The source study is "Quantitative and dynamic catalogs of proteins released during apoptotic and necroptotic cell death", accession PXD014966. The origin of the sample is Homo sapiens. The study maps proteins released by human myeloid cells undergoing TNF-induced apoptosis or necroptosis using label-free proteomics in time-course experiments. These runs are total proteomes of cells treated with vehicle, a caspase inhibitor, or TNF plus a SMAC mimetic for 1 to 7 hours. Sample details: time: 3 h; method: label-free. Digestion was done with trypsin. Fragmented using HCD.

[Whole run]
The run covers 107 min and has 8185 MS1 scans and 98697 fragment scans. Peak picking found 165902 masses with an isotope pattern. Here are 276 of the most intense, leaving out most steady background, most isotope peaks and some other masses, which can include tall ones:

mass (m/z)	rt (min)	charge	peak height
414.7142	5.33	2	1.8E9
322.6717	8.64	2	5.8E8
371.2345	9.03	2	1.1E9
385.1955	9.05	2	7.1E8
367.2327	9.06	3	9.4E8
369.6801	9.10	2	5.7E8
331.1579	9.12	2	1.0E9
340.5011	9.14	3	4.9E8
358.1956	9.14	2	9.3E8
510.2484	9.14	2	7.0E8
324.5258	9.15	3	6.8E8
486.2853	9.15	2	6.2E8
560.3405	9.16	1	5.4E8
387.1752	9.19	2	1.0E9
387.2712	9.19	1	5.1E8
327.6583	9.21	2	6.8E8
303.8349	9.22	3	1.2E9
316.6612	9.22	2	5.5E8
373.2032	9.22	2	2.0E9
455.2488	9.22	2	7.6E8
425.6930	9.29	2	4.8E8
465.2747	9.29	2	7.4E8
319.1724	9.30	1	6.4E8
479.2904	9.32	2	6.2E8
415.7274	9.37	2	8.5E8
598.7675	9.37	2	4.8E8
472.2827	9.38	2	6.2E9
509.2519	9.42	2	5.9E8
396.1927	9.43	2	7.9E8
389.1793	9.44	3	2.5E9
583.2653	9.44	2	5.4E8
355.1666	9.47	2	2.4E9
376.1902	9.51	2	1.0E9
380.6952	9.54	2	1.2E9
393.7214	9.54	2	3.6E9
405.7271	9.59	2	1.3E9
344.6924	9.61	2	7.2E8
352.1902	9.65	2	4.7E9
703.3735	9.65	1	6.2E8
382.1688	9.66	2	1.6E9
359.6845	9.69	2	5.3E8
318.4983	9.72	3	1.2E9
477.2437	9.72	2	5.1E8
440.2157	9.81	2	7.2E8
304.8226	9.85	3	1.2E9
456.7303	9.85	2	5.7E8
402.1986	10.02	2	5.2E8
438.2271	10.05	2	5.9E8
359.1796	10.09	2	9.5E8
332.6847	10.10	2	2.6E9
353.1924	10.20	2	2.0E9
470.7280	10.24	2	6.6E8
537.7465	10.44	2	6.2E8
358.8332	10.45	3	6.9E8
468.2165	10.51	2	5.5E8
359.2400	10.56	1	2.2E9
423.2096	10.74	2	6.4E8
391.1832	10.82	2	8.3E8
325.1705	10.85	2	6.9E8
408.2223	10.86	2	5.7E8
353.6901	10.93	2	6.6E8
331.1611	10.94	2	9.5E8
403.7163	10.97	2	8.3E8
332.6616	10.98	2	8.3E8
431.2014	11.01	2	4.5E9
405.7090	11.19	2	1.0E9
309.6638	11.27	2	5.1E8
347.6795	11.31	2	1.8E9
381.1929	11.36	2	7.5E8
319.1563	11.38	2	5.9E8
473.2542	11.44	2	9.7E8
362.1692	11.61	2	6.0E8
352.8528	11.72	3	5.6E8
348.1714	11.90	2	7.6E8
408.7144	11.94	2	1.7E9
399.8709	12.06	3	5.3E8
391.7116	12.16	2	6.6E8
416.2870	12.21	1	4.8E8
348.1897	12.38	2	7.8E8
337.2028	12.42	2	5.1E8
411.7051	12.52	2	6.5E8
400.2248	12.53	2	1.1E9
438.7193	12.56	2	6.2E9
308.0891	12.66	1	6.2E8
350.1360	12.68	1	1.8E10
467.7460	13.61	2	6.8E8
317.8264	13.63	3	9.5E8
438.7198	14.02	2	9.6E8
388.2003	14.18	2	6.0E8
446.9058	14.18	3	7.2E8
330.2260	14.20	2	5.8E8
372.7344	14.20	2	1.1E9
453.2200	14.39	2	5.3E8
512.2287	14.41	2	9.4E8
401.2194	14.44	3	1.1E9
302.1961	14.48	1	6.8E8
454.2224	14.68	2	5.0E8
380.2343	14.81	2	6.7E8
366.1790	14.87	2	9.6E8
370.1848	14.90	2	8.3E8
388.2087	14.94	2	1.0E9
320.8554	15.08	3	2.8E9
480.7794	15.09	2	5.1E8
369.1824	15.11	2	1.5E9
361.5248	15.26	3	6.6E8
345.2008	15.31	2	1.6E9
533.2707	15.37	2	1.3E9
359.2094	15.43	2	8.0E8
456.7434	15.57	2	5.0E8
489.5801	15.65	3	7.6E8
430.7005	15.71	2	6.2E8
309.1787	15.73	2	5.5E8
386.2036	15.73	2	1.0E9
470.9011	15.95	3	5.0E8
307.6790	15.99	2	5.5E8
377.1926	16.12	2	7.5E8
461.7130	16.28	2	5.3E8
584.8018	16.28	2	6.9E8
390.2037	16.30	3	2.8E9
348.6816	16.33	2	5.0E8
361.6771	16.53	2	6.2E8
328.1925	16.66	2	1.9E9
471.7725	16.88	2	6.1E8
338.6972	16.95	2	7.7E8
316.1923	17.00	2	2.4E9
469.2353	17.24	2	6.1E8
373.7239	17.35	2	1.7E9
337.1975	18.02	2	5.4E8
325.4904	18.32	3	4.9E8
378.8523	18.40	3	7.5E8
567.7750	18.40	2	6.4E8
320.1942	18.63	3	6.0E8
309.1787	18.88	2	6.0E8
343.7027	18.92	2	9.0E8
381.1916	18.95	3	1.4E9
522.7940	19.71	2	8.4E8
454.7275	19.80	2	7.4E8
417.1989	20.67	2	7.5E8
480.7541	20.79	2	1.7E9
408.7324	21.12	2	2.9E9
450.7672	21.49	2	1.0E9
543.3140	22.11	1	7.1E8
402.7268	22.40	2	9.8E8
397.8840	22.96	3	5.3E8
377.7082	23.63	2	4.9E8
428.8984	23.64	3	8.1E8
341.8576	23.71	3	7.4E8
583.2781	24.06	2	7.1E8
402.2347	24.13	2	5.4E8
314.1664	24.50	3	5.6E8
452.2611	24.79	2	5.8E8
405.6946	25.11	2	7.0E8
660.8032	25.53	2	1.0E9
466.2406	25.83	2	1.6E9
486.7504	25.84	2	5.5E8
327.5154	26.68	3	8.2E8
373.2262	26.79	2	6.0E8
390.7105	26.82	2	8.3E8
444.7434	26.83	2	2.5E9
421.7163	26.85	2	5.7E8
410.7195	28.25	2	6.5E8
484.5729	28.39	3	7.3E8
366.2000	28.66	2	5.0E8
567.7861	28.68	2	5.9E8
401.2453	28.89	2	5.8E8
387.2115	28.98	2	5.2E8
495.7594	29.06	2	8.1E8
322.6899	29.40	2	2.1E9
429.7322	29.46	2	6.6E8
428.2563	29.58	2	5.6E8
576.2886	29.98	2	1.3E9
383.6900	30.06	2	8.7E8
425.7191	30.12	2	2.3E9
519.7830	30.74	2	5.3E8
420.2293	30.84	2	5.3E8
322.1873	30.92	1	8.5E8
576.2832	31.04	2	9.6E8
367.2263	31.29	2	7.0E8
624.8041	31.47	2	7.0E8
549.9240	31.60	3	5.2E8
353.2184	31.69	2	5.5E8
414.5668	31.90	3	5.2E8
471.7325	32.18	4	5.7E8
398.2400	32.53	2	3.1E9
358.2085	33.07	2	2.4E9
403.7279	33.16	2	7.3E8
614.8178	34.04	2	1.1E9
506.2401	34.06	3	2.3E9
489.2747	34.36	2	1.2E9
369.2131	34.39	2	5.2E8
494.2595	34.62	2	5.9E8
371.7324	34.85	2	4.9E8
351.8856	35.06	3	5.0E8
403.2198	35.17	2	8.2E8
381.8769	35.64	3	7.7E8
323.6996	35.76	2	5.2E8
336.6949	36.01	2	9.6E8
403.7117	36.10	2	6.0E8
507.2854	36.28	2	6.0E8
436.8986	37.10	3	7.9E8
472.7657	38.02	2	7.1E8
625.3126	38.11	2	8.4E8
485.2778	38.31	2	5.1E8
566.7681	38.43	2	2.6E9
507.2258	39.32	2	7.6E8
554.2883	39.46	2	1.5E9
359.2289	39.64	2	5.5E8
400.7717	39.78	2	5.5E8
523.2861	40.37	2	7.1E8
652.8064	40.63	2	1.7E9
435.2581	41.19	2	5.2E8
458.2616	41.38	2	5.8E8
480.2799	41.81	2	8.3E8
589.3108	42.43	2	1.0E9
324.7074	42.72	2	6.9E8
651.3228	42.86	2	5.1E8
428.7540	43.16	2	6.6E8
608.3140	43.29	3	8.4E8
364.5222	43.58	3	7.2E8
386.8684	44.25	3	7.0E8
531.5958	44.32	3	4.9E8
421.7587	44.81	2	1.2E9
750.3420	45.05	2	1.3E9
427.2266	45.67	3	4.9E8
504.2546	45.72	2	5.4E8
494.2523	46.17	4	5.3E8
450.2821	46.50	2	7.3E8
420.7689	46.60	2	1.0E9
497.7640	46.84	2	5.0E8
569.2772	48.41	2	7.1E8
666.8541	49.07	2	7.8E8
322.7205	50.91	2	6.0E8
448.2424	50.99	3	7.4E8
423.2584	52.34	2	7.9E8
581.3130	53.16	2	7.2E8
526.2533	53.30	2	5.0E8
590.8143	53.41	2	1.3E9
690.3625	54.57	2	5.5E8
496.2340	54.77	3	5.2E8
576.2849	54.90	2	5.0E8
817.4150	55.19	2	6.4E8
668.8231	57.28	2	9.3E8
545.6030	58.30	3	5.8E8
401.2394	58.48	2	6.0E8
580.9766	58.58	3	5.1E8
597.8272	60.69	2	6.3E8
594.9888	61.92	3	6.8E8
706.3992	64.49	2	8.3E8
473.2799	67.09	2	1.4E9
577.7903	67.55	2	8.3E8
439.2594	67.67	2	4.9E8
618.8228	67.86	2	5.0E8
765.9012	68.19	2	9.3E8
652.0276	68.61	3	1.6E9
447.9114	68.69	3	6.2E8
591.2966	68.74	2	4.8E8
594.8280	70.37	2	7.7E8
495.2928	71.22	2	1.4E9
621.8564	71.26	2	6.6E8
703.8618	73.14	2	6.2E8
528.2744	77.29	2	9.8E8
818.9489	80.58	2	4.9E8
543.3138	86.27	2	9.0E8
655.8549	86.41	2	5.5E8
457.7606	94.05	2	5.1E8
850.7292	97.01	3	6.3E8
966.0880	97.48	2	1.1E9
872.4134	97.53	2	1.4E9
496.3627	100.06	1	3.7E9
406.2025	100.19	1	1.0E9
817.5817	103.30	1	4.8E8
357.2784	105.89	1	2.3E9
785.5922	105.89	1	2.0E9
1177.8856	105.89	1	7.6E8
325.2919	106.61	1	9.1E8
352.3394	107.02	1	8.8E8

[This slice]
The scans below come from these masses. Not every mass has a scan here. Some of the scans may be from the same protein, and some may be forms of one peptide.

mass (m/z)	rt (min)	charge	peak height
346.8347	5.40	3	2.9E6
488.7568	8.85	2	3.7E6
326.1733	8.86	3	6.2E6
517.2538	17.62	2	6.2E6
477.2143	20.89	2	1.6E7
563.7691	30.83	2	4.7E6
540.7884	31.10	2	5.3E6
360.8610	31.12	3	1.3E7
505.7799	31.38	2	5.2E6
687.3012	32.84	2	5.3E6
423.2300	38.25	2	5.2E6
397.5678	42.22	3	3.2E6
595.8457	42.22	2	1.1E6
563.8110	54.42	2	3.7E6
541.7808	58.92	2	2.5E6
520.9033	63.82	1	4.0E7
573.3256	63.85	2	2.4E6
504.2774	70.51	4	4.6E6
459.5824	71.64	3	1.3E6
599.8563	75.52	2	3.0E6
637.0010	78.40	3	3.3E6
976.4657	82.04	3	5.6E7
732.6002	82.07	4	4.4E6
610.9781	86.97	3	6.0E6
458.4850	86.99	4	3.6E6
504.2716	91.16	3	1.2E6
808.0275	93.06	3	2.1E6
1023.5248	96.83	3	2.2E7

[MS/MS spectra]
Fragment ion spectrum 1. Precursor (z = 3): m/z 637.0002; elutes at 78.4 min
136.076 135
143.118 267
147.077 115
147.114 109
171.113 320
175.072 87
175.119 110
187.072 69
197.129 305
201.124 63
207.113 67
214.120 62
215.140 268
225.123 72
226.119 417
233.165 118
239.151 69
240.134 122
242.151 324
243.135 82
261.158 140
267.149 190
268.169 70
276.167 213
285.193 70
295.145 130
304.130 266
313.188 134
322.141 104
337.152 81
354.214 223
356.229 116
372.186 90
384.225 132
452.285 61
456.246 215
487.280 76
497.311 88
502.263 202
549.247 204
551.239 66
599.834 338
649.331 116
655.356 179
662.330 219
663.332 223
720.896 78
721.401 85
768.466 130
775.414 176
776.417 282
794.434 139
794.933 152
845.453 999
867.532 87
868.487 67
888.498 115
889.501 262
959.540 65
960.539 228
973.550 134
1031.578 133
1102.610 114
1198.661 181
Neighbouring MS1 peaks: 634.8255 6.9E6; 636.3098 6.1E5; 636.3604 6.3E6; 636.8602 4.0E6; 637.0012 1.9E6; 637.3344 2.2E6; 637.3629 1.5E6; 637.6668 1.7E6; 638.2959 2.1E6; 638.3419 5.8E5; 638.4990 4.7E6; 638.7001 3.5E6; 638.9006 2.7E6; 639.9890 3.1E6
Matched peaks: a2 = 147.077; b2 = 175.072; y1 = 175.119; y2 = 276.167; b3-H2O = 304.130; b3 = 322.141; int PQK = 354.214; y8++ = 487.280; y4 = 502.263; y10++ = 599.834; y5 = 649.331; y11-H2O++ = 655.356; y12++ = 720.896; y12++ isotope = 721.401; y13++ = 794.434; y13++ isotope = 794.933; y7 = 845.453; y8 = 973.550; y10 = 1198.661
Proposed sequence: SSFFIEPQKPVFPETR (very high, 99%)
Source protein: Chromosome alignment-maintaining phosphoprotein 1 (CHAMP1, Q96JM3)
Likely interfering peptide: GLAAALLLC[+57.0215]QNK [z=2] - y1 = 147.114; b2 = 171.113; b3 = 242.151; y2 = 261.158; b4 = 313.188; b5 = 384.225; b6 = 497.311; y4 = 549.247; y5 = 662.330; y6 = 775.414; y7 = 888.498; y8 = 959.540

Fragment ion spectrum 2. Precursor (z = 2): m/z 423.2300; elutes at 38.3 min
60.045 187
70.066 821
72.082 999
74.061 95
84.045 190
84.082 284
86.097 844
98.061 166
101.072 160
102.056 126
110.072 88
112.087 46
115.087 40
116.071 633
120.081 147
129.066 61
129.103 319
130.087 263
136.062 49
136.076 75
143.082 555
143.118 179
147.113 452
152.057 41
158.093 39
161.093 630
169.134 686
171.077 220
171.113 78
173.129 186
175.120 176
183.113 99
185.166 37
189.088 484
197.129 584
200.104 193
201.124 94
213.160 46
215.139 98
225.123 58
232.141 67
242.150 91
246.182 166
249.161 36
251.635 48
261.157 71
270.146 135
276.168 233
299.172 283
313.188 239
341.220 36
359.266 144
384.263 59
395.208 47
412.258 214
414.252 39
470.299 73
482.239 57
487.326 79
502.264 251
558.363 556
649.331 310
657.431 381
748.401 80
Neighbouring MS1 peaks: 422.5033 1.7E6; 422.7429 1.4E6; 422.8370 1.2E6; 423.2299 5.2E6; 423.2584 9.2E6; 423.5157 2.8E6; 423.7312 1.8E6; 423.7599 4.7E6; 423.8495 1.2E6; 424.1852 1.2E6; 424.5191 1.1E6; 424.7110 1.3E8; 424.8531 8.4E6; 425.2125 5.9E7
Compared with scan 1, this peptide measures about 1063.53 Da lighter. Shared peaks include that scan's y1, y2, y4 and y5.
Matched peaks: P immonium = 70.066; V immonium = 72.082; T immonium = 74.061; E-H2O immonium = 84.045; E immonium = 102.056; R-NH3 immonium = 112.087; F immonium = 120.081; y1-NH3 = 158.093; a2 = 169.134; y1 = 175.120; b2 = 197.129; y4++ = 251.635; y2 = 276.168; y4 = 502.264; y5 = 649.331; y6 = 748.401
Proposed sequence: PVFPETR (high, 95%)
Source protein: Chromosome alignment-maintaining phosphoprotein 1 (CHAMP1, Q96JM3)

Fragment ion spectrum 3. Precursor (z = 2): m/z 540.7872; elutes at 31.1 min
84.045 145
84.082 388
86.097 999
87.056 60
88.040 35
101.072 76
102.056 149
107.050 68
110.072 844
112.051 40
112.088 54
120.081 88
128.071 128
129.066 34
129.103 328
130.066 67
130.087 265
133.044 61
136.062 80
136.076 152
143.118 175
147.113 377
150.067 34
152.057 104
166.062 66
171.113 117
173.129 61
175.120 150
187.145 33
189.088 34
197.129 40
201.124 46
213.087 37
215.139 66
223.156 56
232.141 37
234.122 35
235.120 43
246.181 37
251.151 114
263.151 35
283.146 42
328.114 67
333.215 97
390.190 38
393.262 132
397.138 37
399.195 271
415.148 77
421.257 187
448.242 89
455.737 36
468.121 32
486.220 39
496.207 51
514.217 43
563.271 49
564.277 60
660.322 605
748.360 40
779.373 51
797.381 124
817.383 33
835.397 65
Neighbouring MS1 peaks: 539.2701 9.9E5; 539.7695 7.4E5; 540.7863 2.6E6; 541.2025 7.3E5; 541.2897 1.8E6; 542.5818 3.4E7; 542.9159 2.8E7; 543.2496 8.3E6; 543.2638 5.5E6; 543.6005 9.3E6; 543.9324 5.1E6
Matched peaks: K-NH3 immonium = 84.082; L/I immonium = 86.097; D immonium = 88.040; H immonium = 110.072; y1-H2O = 129.103; y1-NH3 = 130.087; a2 = 143.118; y1 = 147.113; b2 = 171.113; int PD = 213.087; int IH-CO = 223.156; int HP = 235.120; y2 = 246.181; int IH = 251.151; int PDD = 328.114; y3 = 333.215; y7-H2O++ = 390.190; a4 = 393.262; y7++ = 399.195; int PDDS = 415.148; b4 = 421.257; y4 = 448.242; y8++ = 455.737; int PDDSV = 514.217; y5 = 563.271; y6 = 660.322; b7 = 748.360; y7-H2O = 779.373; y7 = 797.381; b8-H2O = 817.383; b8 = 835.397
Proposed sequence: GLIHPDDSVK (very high, 99%)
Source protein: 26S proteasome non-ATPase regulatory subunit 5 (PSMD5, Q16401)

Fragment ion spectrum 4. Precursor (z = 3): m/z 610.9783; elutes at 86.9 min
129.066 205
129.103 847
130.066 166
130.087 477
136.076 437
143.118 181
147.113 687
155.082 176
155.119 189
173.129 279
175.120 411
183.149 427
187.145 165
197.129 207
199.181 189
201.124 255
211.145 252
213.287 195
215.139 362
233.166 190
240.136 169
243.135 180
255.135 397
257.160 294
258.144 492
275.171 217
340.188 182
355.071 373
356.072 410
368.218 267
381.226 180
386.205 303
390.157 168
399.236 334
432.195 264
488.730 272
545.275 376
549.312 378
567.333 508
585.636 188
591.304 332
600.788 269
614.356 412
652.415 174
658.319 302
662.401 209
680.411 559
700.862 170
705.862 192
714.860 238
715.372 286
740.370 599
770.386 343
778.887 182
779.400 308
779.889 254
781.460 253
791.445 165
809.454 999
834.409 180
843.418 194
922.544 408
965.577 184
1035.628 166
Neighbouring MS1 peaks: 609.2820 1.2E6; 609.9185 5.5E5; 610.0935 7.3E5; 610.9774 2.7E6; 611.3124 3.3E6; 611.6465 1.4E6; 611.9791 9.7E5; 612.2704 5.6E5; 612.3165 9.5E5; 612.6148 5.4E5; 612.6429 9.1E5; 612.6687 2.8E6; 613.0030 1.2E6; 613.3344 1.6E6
Matched peaks: y1-H2O = 129.103; y1-NH3 = 130.087; y1 = 147.113; a2 = 215.139; b4-NH3++ = 240.136; b2 = 243.135; y2-H2O = 257.160; y2-NH3 = 258.144; y2 = 275.171; int PIE = 340.188; b3-H2O = 381.226; y3-H2O = 386.205; b3 = 399.236; b5-H2O = 549.312; b5 = 567.333; b10-NH3++ = 600.788; y5 = 614.356; a6 = 652.415; b6-H2O = 662.401; b6 = 680.411; b13++ = 778.887; a7 = 781.460; b7-H2O = 791.445; b7 = 809.454; b14-NH3++ = 834.409; b8 = 922.544; b9 = 1035.628
Proposed sequence: EIRPALELLEPIEQK with an iron(III) ion in place of three protons (+52.911 Da); the site is not settled (high, 90%)
Source protein: Rab GDP dissociation inhibitor beta (GDI2, P50395)

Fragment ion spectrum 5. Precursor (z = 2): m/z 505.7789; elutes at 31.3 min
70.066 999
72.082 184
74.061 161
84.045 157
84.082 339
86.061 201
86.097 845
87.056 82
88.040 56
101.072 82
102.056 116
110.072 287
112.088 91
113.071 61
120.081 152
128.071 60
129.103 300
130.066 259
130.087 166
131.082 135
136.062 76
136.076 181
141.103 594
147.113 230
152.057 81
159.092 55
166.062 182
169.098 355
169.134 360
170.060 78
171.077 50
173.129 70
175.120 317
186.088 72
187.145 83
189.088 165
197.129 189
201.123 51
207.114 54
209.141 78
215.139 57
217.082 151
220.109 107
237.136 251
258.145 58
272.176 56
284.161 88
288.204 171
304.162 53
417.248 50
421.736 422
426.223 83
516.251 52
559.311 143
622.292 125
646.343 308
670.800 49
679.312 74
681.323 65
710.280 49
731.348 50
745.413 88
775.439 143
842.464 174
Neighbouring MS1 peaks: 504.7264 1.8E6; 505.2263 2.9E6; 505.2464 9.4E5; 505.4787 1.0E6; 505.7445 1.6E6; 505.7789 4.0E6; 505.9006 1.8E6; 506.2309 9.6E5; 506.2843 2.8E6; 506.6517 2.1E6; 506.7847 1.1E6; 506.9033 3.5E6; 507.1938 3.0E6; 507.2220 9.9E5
Matched peaks: P immonium = 70.066; V immonium = 72.082; E-H2O immonium = 84.045; K-NH3 immonium = 84.082; E immonium = 102.056; y1-H2O = 129.103; y1-NH3 = 130.087; a2 = 141.103; y1 = 147.113; b2 = 169.098; int PVS = 284.161; y8++ = 421.736; y5 = 559.311; y6 = 646.343; y7 = 745.413; y8 = 842.464
Proposed sequence: PAPVSPESVK (very high, 99%)
Source protein: Chromosome alignment-maintaining phosphoprotein 1 (CHAMP1, Q96JM3)

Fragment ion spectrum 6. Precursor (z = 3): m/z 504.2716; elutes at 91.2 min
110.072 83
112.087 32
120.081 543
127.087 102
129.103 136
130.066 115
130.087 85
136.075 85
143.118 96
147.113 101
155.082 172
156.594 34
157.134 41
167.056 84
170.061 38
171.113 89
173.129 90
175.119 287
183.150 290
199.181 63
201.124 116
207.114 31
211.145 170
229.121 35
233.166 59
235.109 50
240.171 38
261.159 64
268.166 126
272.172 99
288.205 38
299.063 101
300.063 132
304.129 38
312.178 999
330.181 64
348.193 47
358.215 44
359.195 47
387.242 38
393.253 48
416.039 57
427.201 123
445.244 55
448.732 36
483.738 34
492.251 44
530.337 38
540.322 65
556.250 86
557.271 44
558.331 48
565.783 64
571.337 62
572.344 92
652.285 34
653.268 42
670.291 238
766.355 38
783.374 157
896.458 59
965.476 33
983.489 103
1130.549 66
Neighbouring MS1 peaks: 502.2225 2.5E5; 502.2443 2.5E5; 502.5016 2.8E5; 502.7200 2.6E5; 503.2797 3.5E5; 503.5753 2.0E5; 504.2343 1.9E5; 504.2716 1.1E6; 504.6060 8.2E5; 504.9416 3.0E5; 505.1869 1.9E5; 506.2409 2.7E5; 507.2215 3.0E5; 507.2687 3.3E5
Matched peaks: H immonium = 110.072; R-NH3 immonium = 112.087; F immonium = 120.081; int GP-CO = 127.087; a2 = 143.118; int GP = 155.082; y2++ = 156.594; b2 = 171.113; int SL-CO = 173.129; y1 = 175.119; int PL-CO = 183.150; int SL = 201.124; int FS-CO = 207.114; int PL = 211.145; int LF-CO = 233.166; int FS = 235.109; a3 = 240.171; int LF = 261.159; b3 = 268.166; y2 = 312.178; int LFS-H2O = 330.181; int LFS = 348.193; int PLF = 358.215; y3 = 427.201; int PLFS = 445.244; y7++ = 448.732; y8-NH3++ = 483.738; y8++ = 492.251; y4 = 556.250; y9-NH3++ = 557.271; int PLFSL = 558.331; y9++ = 565.783; y5-H2O = 652.285; y5-NH3 = 653.268; y5 = 670.291; y6-NH3 = 766.355; y6 = 783.374; y7 = 896.458; y8-H2O = 965.476; y8 = 983.489; y9 = 1130.549
Proposed sequence: LGPLFSLLNEN[+0.9840]HR (very high, 99%)
Source protein: 26S proteasome non-ATPase regulatory subunit 5 (PSMD5, Q16401)

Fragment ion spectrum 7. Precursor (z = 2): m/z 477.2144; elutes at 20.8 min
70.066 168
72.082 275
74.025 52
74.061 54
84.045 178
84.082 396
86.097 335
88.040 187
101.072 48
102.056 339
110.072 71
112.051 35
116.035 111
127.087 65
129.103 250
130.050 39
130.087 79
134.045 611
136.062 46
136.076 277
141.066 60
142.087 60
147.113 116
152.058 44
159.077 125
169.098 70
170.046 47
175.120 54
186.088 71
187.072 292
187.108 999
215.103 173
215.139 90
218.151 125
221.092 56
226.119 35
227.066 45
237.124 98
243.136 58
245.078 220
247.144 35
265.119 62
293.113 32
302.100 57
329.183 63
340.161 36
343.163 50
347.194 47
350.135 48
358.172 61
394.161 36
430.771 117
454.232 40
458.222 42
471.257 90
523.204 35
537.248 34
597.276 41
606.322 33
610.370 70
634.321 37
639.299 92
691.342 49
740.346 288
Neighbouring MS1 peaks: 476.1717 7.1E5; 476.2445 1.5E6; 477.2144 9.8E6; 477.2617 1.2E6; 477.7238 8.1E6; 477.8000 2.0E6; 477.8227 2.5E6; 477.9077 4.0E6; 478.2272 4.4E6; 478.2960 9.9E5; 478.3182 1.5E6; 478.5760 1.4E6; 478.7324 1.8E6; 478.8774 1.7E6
Matched peaks: E-H2O immonium = 84.045; K-NH3 immonium = 84.082; L/I immonium = 86.097; D immonium = 88.040; E immonium = 102.056; y1-H2O = 116.035; y1 = 134.045; Y immonium = 136.076; b2-NH3 = 226.119; y2-H2O = 245.078; y3-H2O = 302.100; b3-H2O = 340.161; int NDI = 343.163; int YGE = 350.135; b3 = 358.172; b4-NH3 = 454.232; b4 = 471.257; a5 = 606.322; b5 = 634.321; b6 = 691.342
Proposed sequence: KNDIYGED (very high, 99%)
Source protein: Rab GDP dissociation inhibitor beta (GDI2, P50395)

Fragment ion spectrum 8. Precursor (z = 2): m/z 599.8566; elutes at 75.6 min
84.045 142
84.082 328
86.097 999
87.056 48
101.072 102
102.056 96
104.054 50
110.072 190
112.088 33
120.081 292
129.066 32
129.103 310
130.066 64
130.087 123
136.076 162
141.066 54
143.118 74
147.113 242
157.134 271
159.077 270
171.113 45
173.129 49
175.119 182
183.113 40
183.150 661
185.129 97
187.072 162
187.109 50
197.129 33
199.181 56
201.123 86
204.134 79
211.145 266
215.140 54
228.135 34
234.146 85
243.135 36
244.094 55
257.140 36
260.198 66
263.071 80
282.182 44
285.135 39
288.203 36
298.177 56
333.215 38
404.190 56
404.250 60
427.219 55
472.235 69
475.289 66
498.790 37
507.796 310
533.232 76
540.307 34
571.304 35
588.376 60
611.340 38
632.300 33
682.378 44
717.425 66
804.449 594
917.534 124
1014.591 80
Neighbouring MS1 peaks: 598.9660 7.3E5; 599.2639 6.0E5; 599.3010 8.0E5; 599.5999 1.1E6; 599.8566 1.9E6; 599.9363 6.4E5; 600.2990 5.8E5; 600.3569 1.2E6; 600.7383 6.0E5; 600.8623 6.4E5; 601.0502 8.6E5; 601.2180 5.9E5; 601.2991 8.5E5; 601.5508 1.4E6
Matched peaks: E-H2O immonium = 84.045; K-NH3 immonium = 84.082; L/I immonium = 86.097; E immonium = 102.056; y1-H2O = 129.103; y1-NH3 = 130.087; int AV-CO = 143.118; y1 = 147.113; a2 = 157.134; int AV = 171.113; int IS-CO = 173.129; int IS-H2O = 183.113; int LP-CO = 183.150; b2 = 185.129; int VS = 187.109; int IS = 201.123; int LP = 211.145; int EI-CO = 215.140; y2 = 234.146; int EI = 243.135; b3 = 282.182; int PIS = 298.177; y3 = 333.215; y4 = 404.250; int PISE = 427.219; y5 = 475.289; y10-H2O++ = 498.790; y10++ = 507.796; int PISEI = 540.307; y6 = 588.376; b6 = 611.340; y7 = 717.425; y8 = 804.449; y9 = 917.534; y10 = 1014.591
Proposed sequence: ALPISEIAAVSK (very high, 99%)
Source protein: Trifunctional enzyme subunit alpha, mitochondrial (HADHA, P40939)

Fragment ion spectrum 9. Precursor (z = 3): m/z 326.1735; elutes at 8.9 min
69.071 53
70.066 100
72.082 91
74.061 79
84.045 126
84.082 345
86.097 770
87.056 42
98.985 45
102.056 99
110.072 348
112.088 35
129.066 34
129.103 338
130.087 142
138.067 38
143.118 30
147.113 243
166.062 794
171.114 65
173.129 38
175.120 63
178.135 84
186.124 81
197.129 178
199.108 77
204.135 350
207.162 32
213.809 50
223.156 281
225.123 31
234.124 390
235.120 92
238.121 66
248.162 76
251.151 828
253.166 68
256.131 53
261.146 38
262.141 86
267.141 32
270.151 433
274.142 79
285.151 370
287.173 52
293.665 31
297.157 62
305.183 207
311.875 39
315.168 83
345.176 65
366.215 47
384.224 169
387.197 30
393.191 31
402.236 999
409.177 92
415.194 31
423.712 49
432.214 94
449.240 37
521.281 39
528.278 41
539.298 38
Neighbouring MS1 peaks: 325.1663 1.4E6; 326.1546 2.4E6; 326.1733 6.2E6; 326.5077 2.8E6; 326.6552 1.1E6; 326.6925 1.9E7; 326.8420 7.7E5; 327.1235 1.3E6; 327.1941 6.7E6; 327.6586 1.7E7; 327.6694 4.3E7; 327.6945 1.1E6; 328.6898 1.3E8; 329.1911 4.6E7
Matched peaks: y1++ = 74.061; E-H2O immonium = 84.045; K-NH3 immonium = 84.082; L/I immonium = 86.097; N immonium = 87.056; E immonium = 102.056; R-NH3 immonium = 112.088; y1-H2O = 129.103; y1-NH3 = 130.087; y1 = 147.113; y4++ = 225.123; y2 = 248.162; b2-NH3 = 253.166; b4-NH3++ = 256.131; y3-NH3 = 345.176; y7++ = 432.214; y4 = 449.240; b4 = 528.278
Proposed sequence: IREESNTK (high, 90%)
Source protein: Vigilin (HDLBP, Q00341)

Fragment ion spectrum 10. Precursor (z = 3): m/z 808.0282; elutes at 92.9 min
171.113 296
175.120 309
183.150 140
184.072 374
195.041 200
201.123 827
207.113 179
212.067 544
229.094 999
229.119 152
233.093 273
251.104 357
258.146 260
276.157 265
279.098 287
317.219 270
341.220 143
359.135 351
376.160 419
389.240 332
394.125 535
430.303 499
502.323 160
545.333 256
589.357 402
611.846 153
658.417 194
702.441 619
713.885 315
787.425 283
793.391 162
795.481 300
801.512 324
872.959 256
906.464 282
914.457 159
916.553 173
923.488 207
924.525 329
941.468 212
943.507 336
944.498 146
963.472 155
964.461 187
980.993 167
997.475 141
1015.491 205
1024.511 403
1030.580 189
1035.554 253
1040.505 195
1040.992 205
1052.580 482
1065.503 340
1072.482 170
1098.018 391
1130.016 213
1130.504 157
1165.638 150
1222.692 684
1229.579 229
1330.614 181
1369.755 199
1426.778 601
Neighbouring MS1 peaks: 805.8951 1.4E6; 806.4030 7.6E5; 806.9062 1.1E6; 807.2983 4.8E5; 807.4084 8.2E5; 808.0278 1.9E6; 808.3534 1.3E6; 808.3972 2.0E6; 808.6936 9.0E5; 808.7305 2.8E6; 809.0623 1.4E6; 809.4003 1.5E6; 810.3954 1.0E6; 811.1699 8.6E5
Matched peaks: none made
Proposed sequence: not identified
A peptide near this m/z would explain some peaks: NNFSDTGNFGFGIQEHIDLGIK [z=3] - b2 = 229.094; y3 = 317.219; b3 = 376.160; y4 = 430.303; y5 = 545.333; y6 = 658.417; y9 = 1052.580; y12 = 1369.755; y13 = 1426.778

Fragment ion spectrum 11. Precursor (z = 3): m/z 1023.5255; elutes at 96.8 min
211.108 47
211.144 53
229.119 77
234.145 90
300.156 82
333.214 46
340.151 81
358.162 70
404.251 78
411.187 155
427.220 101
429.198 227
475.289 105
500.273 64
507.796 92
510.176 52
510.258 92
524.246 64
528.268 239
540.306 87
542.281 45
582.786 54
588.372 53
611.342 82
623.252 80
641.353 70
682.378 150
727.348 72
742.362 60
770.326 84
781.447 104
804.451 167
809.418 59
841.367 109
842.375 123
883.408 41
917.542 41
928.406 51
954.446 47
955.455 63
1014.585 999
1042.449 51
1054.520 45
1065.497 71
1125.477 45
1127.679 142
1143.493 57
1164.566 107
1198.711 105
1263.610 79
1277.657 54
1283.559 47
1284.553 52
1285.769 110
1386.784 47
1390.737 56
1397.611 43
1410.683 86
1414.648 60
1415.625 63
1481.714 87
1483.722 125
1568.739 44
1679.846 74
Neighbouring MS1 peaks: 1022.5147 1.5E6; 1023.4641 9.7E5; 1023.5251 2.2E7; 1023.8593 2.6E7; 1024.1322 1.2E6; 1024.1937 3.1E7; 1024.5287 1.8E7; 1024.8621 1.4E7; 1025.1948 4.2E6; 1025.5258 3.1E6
Relative to scan 8, the neutral mass is about 1869.86 Da heavier. Recurring here: scan 8's y2, y3, y4, y5, y6, y8, y10 and y10++.
Matched peaks: b2-H2O = 211.108; int IP = 211.144; b2 = 229.119; y2 = 234.145; int VEA = 300.156; y3 = 333.214; b3-H2O = 340.151; b3 = 358.162; y4 = 404.251; b4-H2O = 411.187; int PISE = 427.220; b4 = 429.198; y5 = 475.289; a5 = 500.273; y10++ = 507.796; int PDHC[+57.0215] = 510.176; b5-H2O = 510.258; b5 = 528.268; int PISEI = 540.306; y6 = 588.372; int PISEIA = 611.342; b6 = 641.353; int PDHC[+57.0215]IF = 770.326; y8 = 804.451; b16-H2O++ = 883.408; y10 = 1014.585; y11 = 1127.679; y12 = 1198.711; b11 = 1263.610; y14 = 1386.784; b12 = 1410.683; b13 = 1481.714; b14 = 1568.739
Proposed sequence: EVEAVIPDHC[+57.0215]IFASNTSALPISEIAAVSK (very high, 99%)
Source protein: Trifunctional enzyme subunit alpha, mitochondrial (HADHA, P40939)

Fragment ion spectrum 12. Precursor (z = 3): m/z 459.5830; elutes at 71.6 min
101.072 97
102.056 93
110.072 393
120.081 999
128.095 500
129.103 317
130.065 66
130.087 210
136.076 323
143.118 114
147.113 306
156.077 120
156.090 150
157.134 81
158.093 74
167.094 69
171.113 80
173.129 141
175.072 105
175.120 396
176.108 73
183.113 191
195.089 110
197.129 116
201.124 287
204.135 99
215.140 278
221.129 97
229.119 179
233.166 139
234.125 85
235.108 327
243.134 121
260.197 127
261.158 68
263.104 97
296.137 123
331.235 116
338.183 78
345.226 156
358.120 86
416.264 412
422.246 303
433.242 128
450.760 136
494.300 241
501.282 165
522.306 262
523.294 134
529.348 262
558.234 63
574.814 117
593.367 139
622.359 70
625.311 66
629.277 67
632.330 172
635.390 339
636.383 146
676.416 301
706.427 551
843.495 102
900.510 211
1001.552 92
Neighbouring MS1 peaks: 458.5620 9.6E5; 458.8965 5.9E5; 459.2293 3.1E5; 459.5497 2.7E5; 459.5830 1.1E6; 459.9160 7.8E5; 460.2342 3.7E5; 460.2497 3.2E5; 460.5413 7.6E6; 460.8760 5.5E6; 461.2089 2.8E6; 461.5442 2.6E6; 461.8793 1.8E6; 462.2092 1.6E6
Matched peaks: H immonium = 110.072; F immonium = 120.081; Y immonium = 136.076; y1-NH3 = 158.093; int GH-CO = 167.094; y1 = 175.120; int GH = 195.089; a2 = 201.124; b2 = 229.119; int DF-CO = 235.108; int DF = 263.104; int TGH = 296.137; y2 = 338.183; y7++ = 422.246; y8++ = 450.760; y9++ = 501.282; y4 = 522.306; y10++ = 574.814; y11++ = 632.330; y5 = 635.390; y6 = 706.427; y7 = 843.495; y8 = 900.510; y9 = 1001.552
Proposed sequence: IDFTGHALALYR (very high, 99%)
Source protein: Rab GDP dissociation inhibitor beta (GDI2, P50395) (or a close relative)

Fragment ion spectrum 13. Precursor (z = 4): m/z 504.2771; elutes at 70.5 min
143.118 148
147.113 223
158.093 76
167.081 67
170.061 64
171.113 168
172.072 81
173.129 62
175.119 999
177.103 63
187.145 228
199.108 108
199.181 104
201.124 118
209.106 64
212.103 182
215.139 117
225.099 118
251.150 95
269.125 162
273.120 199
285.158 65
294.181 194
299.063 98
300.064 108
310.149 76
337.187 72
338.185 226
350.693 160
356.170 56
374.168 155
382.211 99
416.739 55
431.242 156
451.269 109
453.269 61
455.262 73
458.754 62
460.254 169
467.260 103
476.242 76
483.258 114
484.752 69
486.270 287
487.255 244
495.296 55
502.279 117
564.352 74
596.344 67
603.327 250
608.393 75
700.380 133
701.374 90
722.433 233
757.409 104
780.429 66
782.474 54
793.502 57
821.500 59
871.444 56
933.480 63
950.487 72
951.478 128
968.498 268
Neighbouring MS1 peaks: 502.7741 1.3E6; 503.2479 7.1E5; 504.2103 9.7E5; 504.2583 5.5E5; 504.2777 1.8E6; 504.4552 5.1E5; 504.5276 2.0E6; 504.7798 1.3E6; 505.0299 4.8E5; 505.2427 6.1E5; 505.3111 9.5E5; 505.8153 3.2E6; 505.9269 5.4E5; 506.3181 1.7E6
Matched peaks: y1 = 147.113; a2 = 171.113; b2 = 199.108; int PNG = 269.125; a3 = 285.158; y2 = 294.181; int TAH = 310.149; int LSH = 338.185; y6++ = 350.693; int AHF = 356.170; int PNGL = 382.211; y3 = 431.242; int ILSH = 451.269; a5 = 455.262; b9-NH3++ = 458.754; b9++ = 467.260; y9-NH3++ = 476.242; b5 = 483.258; y9++ = 484.752; int PNGLI = 495.296; y4 = 502.279; b6 = 596.344; y5 = 603.327; y6 = 700.380; y13-NH3++ = 701.374; y7 = 757.409; y8 = 871.444; y9-H2O = 950.487; y9-NH3 = 951.478; y9 = 968.498
Proposed sequence: TPNGLILSHLPNGPTAHFK (very high, 99%)
Source protein: Ribosome production factor 1 (RPF1, Q9H9Y2)

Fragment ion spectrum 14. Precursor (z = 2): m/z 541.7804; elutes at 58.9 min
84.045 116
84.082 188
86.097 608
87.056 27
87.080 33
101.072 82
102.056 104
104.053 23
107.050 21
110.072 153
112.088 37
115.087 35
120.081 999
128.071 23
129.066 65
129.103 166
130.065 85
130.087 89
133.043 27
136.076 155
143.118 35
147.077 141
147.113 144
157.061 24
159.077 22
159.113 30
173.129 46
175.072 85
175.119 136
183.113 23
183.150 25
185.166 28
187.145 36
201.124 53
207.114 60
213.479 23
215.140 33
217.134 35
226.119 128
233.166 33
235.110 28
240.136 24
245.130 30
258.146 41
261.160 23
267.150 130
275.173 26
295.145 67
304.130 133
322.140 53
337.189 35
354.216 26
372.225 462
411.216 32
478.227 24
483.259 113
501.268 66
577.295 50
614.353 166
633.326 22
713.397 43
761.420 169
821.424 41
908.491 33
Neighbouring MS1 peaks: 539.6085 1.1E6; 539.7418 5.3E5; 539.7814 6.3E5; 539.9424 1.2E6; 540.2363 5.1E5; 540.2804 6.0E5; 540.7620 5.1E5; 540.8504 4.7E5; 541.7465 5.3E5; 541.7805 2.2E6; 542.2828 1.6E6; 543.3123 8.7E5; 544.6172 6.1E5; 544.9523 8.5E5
Against scan 1, the neutral mass is about 826.43 Da lighter. Recurring here: that scan's b2 and b3. Shifted by that mass: that scan's y8 to 147.113 (y1 here), y10 to 372.225 (y3 here).
Matched peaks: E-H2O immonium = 84.045; K-NH3 immonium = 84.082; L/I immonium = 86.097; Q immonium = 101.072; E immonium = 102.056; F immonium = 120.081; y1-H2O = 129.103; y1-NH3 = 130.087; a2 = 147.077; y1 = 147.113; b2-H2O = 157.061; b2 = 175.072; int SF-CO = 207.114; int PQ = 226.119; int FI-CO = 233.166; int SF = 235.110; y2-NH3 = 258.146; int FI = 261.160; int FF-CO = 267.150; y2 = 275.173; int FF = 295.145; b3-H2O = 304.130; b3 = 322.140; y3-H2O = 354.216; y3 = 372.225; y4-H2O = 483.259; y4 = 501.268; y5 = 614.353; y6 = 761.420; y7 = 908.491
Proposed sequence: SSFFIEPQK (very high, 99%)
Source protein: Chromosome alignment-maintaining phosphoprotein 1 (CHAMP1, Q96JM3)

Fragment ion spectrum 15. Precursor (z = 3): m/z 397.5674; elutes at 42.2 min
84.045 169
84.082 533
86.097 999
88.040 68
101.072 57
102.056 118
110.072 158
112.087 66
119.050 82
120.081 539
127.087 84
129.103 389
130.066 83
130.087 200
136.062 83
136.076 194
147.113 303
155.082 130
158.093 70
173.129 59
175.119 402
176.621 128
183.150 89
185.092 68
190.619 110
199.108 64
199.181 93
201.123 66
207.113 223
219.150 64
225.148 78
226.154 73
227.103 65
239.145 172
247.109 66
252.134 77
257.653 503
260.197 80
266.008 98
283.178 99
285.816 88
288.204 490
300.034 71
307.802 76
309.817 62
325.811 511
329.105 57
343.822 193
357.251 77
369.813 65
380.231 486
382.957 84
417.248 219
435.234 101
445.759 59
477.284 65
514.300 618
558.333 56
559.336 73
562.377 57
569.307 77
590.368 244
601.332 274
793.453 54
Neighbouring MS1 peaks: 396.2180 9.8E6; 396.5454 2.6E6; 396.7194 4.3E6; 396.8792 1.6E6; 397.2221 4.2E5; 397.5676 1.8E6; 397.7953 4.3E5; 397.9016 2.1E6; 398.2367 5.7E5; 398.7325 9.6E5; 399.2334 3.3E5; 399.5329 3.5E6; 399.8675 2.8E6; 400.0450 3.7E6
Matched peaks: E-H2O immonium = 84.045; K-NH3 immonium = 84.082; L/I immonium = 86.097; E immonium = 102.056; R-NH3 immonium = 112.087; int PG-CO = 127.087; int PG = 155.082; y1-NH3 = 158.093; int LS-CO = 173.129; y1 = 175.119; int SP = 185.092; b4++ = 190.619; int PE-CO = 199.108; int LS = 201.123; b2 = 226.154; int PE = 227.103; b5++ = 239.145; int PGP = 252.134; y4++ = 257.653; b3 = 283.178; y2 = 288.204; b4 = 380.231; y3 = 417.248; y8-H2O++ = 445.759; b5 = 477.284; y4 = 514.300; a6 = 562.377; b6 = 590.368; y5 = 601.332; y7-H2O = 793.453
Proposed sequence: KPGPPLSPEIR (very high, 99%)
Source protein: Chromosome alignment-maintaining phosphoprotein 1 (CHAMP1, Q96JM3)

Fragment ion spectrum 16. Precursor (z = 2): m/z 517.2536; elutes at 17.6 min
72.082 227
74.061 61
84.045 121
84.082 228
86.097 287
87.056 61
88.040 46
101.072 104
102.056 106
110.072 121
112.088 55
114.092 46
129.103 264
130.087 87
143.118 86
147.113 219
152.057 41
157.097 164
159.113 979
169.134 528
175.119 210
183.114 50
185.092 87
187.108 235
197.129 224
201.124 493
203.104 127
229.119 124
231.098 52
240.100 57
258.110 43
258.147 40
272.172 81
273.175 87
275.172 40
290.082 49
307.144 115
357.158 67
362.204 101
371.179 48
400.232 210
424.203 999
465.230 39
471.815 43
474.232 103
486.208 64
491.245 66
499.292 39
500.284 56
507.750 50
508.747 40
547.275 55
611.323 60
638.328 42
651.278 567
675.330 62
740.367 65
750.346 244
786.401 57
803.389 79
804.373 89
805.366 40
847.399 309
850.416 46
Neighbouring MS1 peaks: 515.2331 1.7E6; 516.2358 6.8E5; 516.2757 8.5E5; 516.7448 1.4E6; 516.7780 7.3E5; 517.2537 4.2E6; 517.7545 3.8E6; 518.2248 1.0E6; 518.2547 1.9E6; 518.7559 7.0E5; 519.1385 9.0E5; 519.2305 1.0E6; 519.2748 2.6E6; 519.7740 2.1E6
Matched peaks: V immonium = 72.082; E-H2O immonium = 84.045; K-NH3 immonium = 84.082; Q immonium = 101.072; E immonium = 102.056; y1-H2O = 129.103; y1-NH3 = 130.087; y1 = 147.113; a2 = 159.113; int VP-CO = 169.134; b2 = 187.108; int VP = 197.129; y2-NH3 = 258.147; y2 = 275.172; int C[+57.0215]E = 290.082; int PVC[+57.0215] = 357.158; y3 = 362.204; y7++ = 424.203; y4 = 491.245; y5 = 651.278; y6 = 750.346; y7 = 847.399
Proposed sequence: SVPVC[+57.0215]ESQK (very high, 99%)
Source protein: Chromosome alignment-maintaining phosphoprotein 1 (CHAMP1, Q96JM3)

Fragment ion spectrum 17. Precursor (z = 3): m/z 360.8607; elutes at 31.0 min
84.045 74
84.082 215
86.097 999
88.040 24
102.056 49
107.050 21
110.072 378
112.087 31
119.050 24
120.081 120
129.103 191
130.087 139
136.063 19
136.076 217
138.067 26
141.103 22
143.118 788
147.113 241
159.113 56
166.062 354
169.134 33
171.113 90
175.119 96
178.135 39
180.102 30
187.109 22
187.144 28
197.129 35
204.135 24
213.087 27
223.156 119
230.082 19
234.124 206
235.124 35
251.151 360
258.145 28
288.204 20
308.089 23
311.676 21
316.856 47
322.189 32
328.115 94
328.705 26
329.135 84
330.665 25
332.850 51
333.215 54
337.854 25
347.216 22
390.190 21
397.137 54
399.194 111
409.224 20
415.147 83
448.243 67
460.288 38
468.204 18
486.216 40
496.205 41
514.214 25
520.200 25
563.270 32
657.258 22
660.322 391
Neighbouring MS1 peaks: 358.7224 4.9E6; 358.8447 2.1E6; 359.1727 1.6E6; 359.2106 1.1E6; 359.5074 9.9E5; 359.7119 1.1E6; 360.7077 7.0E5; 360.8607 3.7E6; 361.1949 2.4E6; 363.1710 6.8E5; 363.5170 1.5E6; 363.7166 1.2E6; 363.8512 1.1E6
Same neutral mass as scan 3, at another charge and at about the same time. Shared peaks include that scan's b2, y1, y3, y4, y5, y6 and y7++.
Matched peaks: K-NH3 immonium = 84.082; L/I immonium = 86.097; D immonium = 88.040; H immonium = 110.072; y1-H2O = 129.103; y1-NH3 = 130.087; a2 = 143.118; y1 = 147.113; int SV-CO = 159.113; b2 = 171.113; int SV = 187.109; int PD = 213.087; int IH-CO = 223.156; int IH = 251.151; int PDD = 328.115; y6++ = 330.665; y3 = 333.215; y7-H2O++ = 390.190; y7++ = 399.194; int PDDS = 415.147; y4 = 448.243; int PDDSV = 514.214; y5 = 563.270; y6 = 660.322
Proposed sequence: GLIHPDDSVK (very high, 99%)
Source protein: 26S proteasome non-ATPase regulatory subunit 5 (PSMD5, Q16401)

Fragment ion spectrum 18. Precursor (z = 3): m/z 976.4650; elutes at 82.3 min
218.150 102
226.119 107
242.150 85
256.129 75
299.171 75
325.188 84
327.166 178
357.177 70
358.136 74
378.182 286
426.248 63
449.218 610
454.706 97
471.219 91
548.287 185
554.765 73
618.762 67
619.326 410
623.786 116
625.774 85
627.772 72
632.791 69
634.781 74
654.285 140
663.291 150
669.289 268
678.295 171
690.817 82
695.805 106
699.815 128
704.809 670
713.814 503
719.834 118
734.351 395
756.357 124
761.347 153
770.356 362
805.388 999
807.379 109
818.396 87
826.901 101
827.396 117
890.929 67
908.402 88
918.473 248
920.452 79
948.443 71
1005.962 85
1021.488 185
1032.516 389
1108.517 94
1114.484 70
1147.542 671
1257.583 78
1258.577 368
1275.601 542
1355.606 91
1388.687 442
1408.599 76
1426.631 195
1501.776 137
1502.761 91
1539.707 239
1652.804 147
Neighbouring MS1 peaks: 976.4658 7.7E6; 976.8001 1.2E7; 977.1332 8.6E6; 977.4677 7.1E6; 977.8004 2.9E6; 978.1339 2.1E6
Matched peaks: y2 = 218.150; int PGA = 226.119; int LQ = 242.150; b3 = 256.129; a4 = 299.171; int PGAV = 325.188; b4 = 327.166; int LQD = 357.177; int QDN = 358.136; y3 = 378.182; y4 = 449.218; b9++ = 454.706; int LQDN = 471.219; y5 = 548.287; b11++ = 554.765; y6 = 619.326; b12-H2O++ = 625.774; b12++ = 634.781; b13-H2O++ = 669.289; b13++ = 678.295; b14-H2O++ = 704.809; b14++ = 713.814; y7 = 734.351; b15-H2O++ = 761.347; b15++ = 770.356; y8 = 805.388; b16++ = 826.901; b16++ isotope = 827.396; b17++ = 890.929; b9 = 908.402; y9 = 918.473; b18++ = 948.443; b10 = 1021.488; y10 = 1032.516; b11 = 1108.517; y11 = 1147.542; y12-H2O = 1257.583; y12-NH3 = 1258.577; y12 = 1275.601; y13 = 1388.687; b14-H2O = 1408.599; b14 = 1426.631; y14 = 1501.776; b15 = 1539.707; b16 = 1652.804
Proposed sequence: TPGAVNAC[+57.0215]HLSC[+57.0215]SALLQDNIADAVAC[+57.0215]AK (very high, 99%)
Source protein: Lysozyme C (LYZ, P61626)

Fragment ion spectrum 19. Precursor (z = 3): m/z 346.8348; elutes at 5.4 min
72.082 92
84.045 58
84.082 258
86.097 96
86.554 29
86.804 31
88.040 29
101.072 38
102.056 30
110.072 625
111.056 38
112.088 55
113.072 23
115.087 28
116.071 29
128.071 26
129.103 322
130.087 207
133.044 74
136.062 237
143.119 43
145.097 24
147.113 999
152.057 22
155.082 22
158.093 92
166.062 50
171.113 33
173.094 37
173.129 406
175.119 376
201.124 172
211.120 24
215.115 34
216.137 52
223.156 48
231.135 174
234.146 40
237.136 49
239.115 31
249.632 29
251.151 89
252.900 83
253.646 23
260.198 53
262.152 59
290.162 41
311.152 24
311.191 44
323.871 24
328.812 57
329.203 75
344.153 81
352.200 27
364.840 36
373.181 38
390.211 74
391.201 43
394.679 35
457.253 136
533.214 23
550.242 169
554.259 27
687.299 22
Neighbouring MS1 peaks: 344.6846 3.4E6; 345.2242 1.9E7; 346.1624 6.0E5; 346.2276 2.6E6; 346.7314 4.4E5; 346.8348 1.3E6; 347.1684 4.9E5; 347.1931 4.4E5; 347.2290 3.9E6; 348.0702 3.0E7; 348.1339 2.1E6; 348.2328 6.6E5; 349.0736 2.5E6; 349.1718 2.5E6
Matched peaks: Q-NH3 immonium = 84.045; L/I immonium = 86.097; Q immonium = 101.072; H immonium = 110.072; R-NH3 immonium = 112.088; C(cam) immonium = 133.044; y1-NH3 = 158.093; y1 = 175.119; a2 = 223.156; b2 = 251.151; y2 = 262.152; y5++ = 344.153; b3 = 352.200; y3-NH3 = 373.181; y3 = 390.211; y6++ = 394.679; y4-NH3 = 533.214; y4 = 550.242; y5 = 687.299
Proposed sequence: HLTHC[+57.0215]QSR (very high, 99%)
Source protein: Chromosome alignment-maintaining phosphoprotein 1 (CHAMP1, Q96JM3)

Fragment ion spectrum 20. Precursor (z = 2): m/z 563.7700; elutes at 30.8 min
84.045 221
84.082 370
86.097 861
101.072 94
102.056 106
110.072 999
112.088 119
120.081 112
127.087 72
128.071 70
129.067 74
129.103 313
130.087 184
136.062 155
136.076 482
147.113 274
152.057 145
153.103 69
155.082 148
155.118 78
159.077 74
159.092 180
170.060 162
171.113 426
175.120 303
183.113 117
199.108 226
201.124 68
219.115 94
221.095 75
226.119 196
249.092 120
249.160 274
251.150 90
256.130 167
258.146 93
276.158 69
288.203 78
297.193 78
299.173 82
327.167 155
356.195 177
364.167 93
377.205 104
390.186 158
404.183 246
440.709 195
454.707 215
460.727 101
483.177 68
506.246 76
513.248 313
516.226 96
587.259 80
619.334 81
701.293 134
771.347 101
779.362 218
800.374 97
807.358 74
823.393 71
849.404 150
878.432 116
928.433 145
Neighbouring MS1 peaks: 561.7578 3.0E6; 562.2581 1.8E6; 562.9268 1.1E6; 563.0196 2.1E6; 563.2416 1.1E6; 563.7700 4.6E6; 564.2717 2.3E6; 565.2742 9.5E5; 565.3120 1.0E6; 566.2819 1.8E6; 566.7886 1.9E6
Compared with scan 18, the neutral mass is about 1800.85 Da lighter. The peaks in common include that scan's b3, b4 and b9++.
Matched peaks: L/I immonium = 86.097; H immonium = 110.072; a2 = 171.113; b2 = 199.108; y2-H2O = 201.124; int PGA = 226.119; b3 = 256.130; a4 = 299.173; b4 = 327.167; y3 = 356.195; b9++ = 454.707; int NAC[+57.0215]H = 483.177; y10++ = 513.248; y4 = 516.226; y5 = 587.259; b8 = 771.347; y7 = 800.374; y9 = 928.433
Proposed sequence: TPGAVNAC[+57.0215]HLS (very high, 99%)
Source protein: Lysozyme C (LYZ, P61626)

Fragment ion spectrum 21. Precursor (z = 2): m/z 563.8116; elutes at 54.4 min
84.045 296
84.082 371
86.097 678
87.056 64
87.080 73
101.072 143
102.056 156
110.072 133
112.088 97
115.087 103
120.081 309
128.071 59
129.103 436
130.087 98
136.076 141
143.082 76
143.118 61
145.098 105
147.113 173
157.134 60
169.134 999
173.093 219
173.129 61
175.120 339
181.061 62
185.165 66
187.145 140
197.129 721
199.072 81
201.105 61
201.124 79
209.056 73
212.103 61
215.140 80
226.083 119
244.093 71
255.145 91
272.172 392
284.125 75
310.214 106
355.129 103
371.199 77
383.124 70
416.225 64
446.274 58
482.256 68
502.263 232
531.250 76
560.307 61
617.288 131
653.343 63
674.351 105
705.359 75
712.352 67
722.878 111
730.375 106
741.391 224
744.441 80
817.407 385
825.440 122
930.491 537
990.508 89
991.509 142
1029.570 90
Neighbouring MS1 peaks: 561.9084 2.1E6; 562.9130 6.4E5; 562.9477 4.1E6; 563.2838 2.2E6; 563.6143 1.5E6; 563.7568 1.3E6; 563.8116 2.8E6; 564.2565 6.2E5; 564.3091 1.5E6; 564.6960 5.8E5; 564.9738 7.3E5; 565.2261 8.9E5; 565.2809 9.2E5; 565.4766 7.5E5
Matched peaks: E-H2O immonium = 84.045; L/I immonium = 86.097; E immonium = 102.056; R-NH3 immonium = 112.088; a2 = 169.134; int LS-CO = 173.129; y1 = 175.120; b2 = 197.129; int LS = 201.124; y2-NH3 = 255.145; y2 = 272.172; b3 = 310.214; y4 = 502.263; y5 = 617.288; y6 = 730.375; y7 = 817.407; y8 = 930.491; y9 = 1029.570
Proposed sequence: PVLSIDTEPR (very high, 99%)
Source protein: Chromosome alignment-maintaining phosphoprotein 1 (CHAMP1, Q96JM3)

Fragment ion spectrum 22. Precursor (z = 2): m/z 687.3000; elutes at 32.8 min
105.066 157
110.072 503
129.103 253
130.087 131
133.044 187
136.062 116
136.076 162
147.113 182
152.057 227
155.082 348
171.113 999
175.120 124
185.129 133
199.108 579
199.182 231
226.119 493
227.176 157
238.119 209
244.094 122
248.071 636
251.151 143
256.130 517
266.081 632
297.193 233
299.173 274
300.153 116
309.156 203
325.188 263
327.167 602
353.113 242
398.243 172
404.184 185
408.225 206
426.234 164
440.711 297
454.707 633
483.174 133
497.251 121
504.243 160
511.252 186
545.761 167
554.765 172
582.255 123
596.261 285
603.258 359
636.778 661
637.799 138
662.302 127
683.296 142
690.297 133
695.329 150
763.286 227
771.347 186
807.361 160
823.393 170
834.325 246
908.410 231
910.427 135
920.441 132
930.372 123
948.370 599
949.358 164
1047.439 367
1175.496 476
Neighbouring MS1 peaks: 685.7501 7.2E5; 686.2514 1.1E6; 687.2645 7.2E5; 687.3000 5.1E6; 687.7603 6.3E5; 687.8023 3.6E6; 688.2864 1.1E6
Relative to scan 20, this peptide measures about 247.06 Da heavier. The peaks in common include that scan's b2, b3, b4, b8 and b9++. Moved by the same mass: that scan's y3 to 603.258 (y5 here), y4 to 763.286 (y6 here), y5 to 834.325 (y7 here), y7 to 1047.439 (y9 here), y9 to 1175.496 (y11 here).
Matched peaks: H immonium = 110.072; C(cam) immonium = 133.044; int PG = 155.082; a2 = 171.113; b2 = 199.108; int PGA = 226.119; b3-H2O = 238.119; y2-H2O = 248.071; int HL = 251.151; b3 = 256.130; y2 = 266.081; a4 = 299.173; b4-H2O = 309.156; int PGAV = 325.188; b4 = 327.167; y3 = 353.113; a5 = 398.243; b5-H2O = 408.225; b5 = 426.234; b9++ = 454.707; int NAC[+57.0215]H = 483.174; b10++ = 511.252; b11-H2O++ = 545.761; b11++ = 554.765; y5 = 603.258; y12++ = 636.778; y6 = 763.286; b8 = 771.347; y7 = 834.325; b9 = 908.410; y8 = 948.370; y9 = 1047.439; y11 = 1175.496
Proposed sequence: TPGAVNAC[+57.0215]HLSC[+57.0215]S (very high, 99%)
Source protein: Lysozyme C (LYZ, P61626)

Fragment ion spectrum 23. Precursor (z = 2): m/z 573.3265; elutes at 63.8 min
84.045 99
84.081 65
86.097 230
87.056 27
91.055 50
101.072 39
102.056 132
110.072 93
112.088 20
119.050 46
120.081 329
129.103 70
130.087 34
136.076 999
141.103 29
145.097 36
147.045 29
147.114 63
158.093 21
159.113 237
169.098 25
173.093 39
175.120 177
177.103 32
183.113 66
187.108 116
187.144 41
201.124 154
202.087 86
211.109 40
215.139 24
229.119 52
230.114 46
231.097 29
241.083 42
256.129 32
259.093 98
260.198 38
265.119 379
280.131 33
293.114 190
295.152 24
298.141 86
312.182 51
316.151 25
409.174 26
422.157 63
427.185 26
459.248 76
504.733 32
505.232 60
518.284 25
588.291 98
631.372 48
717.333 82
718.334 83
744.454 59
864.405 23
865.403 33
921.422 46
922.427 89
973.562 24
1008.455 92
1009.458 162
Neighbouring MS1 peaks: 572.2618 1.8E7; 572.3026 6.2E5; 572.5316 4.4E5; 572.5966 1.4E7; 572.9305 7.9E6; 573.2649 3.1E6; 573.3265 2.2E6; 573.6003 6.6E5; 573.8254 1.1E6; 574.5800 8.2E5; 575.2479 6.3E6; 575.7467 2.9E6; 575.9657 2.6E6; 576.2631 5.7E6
Matched peaks: E-H2O immonium = 84.045; K-NH3 immonium = 84.081; L/I immonium = 86.097; Q immonium = 101.072; E immonium = 102.056; y1-H2O = 129.103; y1-NH3 = 130.087; a2 = 145.097; y1 = 147.114; b2 = 173.093; b3-H2O = 256.129; y2 = 260.198; y4 = 518.284; y5 = 631.372; y6 = 744.454; y8 = 973.562
Proposed sequence: ATTQILEELK (high, 90%)
Source protein: Centromere protein F (CENPF, P49454)
Likely interfering peptide: YEEVSVSGFEEFHR [z=3] - y1 = 175.120; b2 = 293.114; y2 = 312.182; b3 = 422.157; y3 = 459.248; y4 = 588.291; y5 = 717.333; y6 = 864.405; y7 = 921.422; y8 = 1008.455

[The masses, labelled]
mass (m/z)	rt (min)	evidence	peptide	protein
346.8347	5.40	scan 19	HLTHC[+57.0215]QSR	CHAMP1
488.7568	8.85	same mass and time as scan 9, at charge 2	IREESNTK	HDLBP
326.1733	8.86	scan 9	IREESNTK	HDLBP
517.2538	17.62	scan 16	SVPVC[+57.0215]ESQK	CHAMP1
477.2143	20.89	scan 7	KNDIYGED	GDI2
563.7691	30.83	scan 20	TPGAVNAC[+57.0215]HLS	LYZ
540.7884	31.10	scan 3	GLIHPDDSVK	PSMD5
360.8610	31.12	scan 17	GLIHPDDSVK	PSMD5
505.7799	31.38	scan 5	PAPVSPESVK	CHAMP1
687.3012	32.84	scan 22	TPGAVNAC[+57.0215]HLSC[+57.0215]S	LYZ
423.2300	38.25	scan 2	PVFPETR	CHAMP1
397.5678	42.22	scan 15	KPGPPLSPEIR	CHAMP1
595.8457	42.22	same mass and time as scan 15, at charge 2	KPGPPLSPEIR	CHAMP1
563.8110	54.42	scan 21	PVLSIDTEPR	CHAMP1
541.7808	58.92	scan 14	SSFFIEPQK	CHAMP1
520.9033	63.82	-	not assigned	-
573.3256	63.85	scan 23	ATTQILEELK	CENPF
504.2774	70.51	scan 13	TPNGLILSHLPNGPTAHFK	RPF1
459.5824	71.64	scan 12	IDFTGHALALYR	GDI2 (or a close relative)
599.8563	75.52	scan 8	ALPISEIAAVSK	HADHA
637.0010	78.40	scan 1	SSFFIEPQKPVFPETR	CHAMP1
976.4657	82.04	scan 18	TPGAVNAC[+57.0215]HLSC[+57.0215]SALLQDNIADAVAC[+57.0215]AK	LYZ
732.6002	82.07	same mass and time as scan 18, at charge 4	TPGAVNAC[+57.0215]HLSC[+57.0215]SALLQDNIADAVAC[+57.0215]AK	LYZ
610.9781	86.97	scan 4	EIRPALELLEPIEQK + an iron(III) ion in place of three protons (+52.911 Da) (site open)	GDI2
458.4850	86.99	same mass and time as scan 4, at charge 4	EIRPALELLEPIEQK plus an iron(III) ion in place of three protons (+52.911 Da), site not determined	GDI2
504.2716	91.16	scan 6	LGPLFSLLNEN[+0.9840]HR	PSMD5
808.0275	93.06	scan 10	not assigned	-
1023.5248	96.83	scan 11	EVEAVIPDHC[+57.0215]IFASNTSALPISEIAAVSK	HADHA

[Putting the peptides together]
- Scans 1, 2, 5, 14, 15, 16, 19 and 21: 8 peptides of Chromosome alignment-maintaining phosphoprotein 1 (CHAMP1, Q96JM3). These scans cover residues 190-198, 210-219, 421-431, 482-497, 517-526 and 783-790 of its 812 residues.
- Scans 3, 6 and 17: 2 peptides of 26S proteasome non-ATPase regulatory subunit 5 (PSMD5, Q16401). These scans cover residues 46-58 and 91-100 of its 504 residues.
- Scans 4, 7 and 12: 3 peptides of Rab GDP dissociation inhibitor beta (GDI2, P50395). These scans cover residues 182-193, 365-379 and 438-445 of its 445 residues. 1 of the peptides could also come from a close relative.
- Scans 8 and 11: 2 peptides of Trifunctional enzyme subunit alpha, mitochondrial (HADHA, P40939). These scans cover residues 461-489 of its 763 residues.
- Scans 18, 20 and 22: 3 peptides of Lysozyme C (LYZ, P61626). These scans cover residues 88-115 of its 148 residues.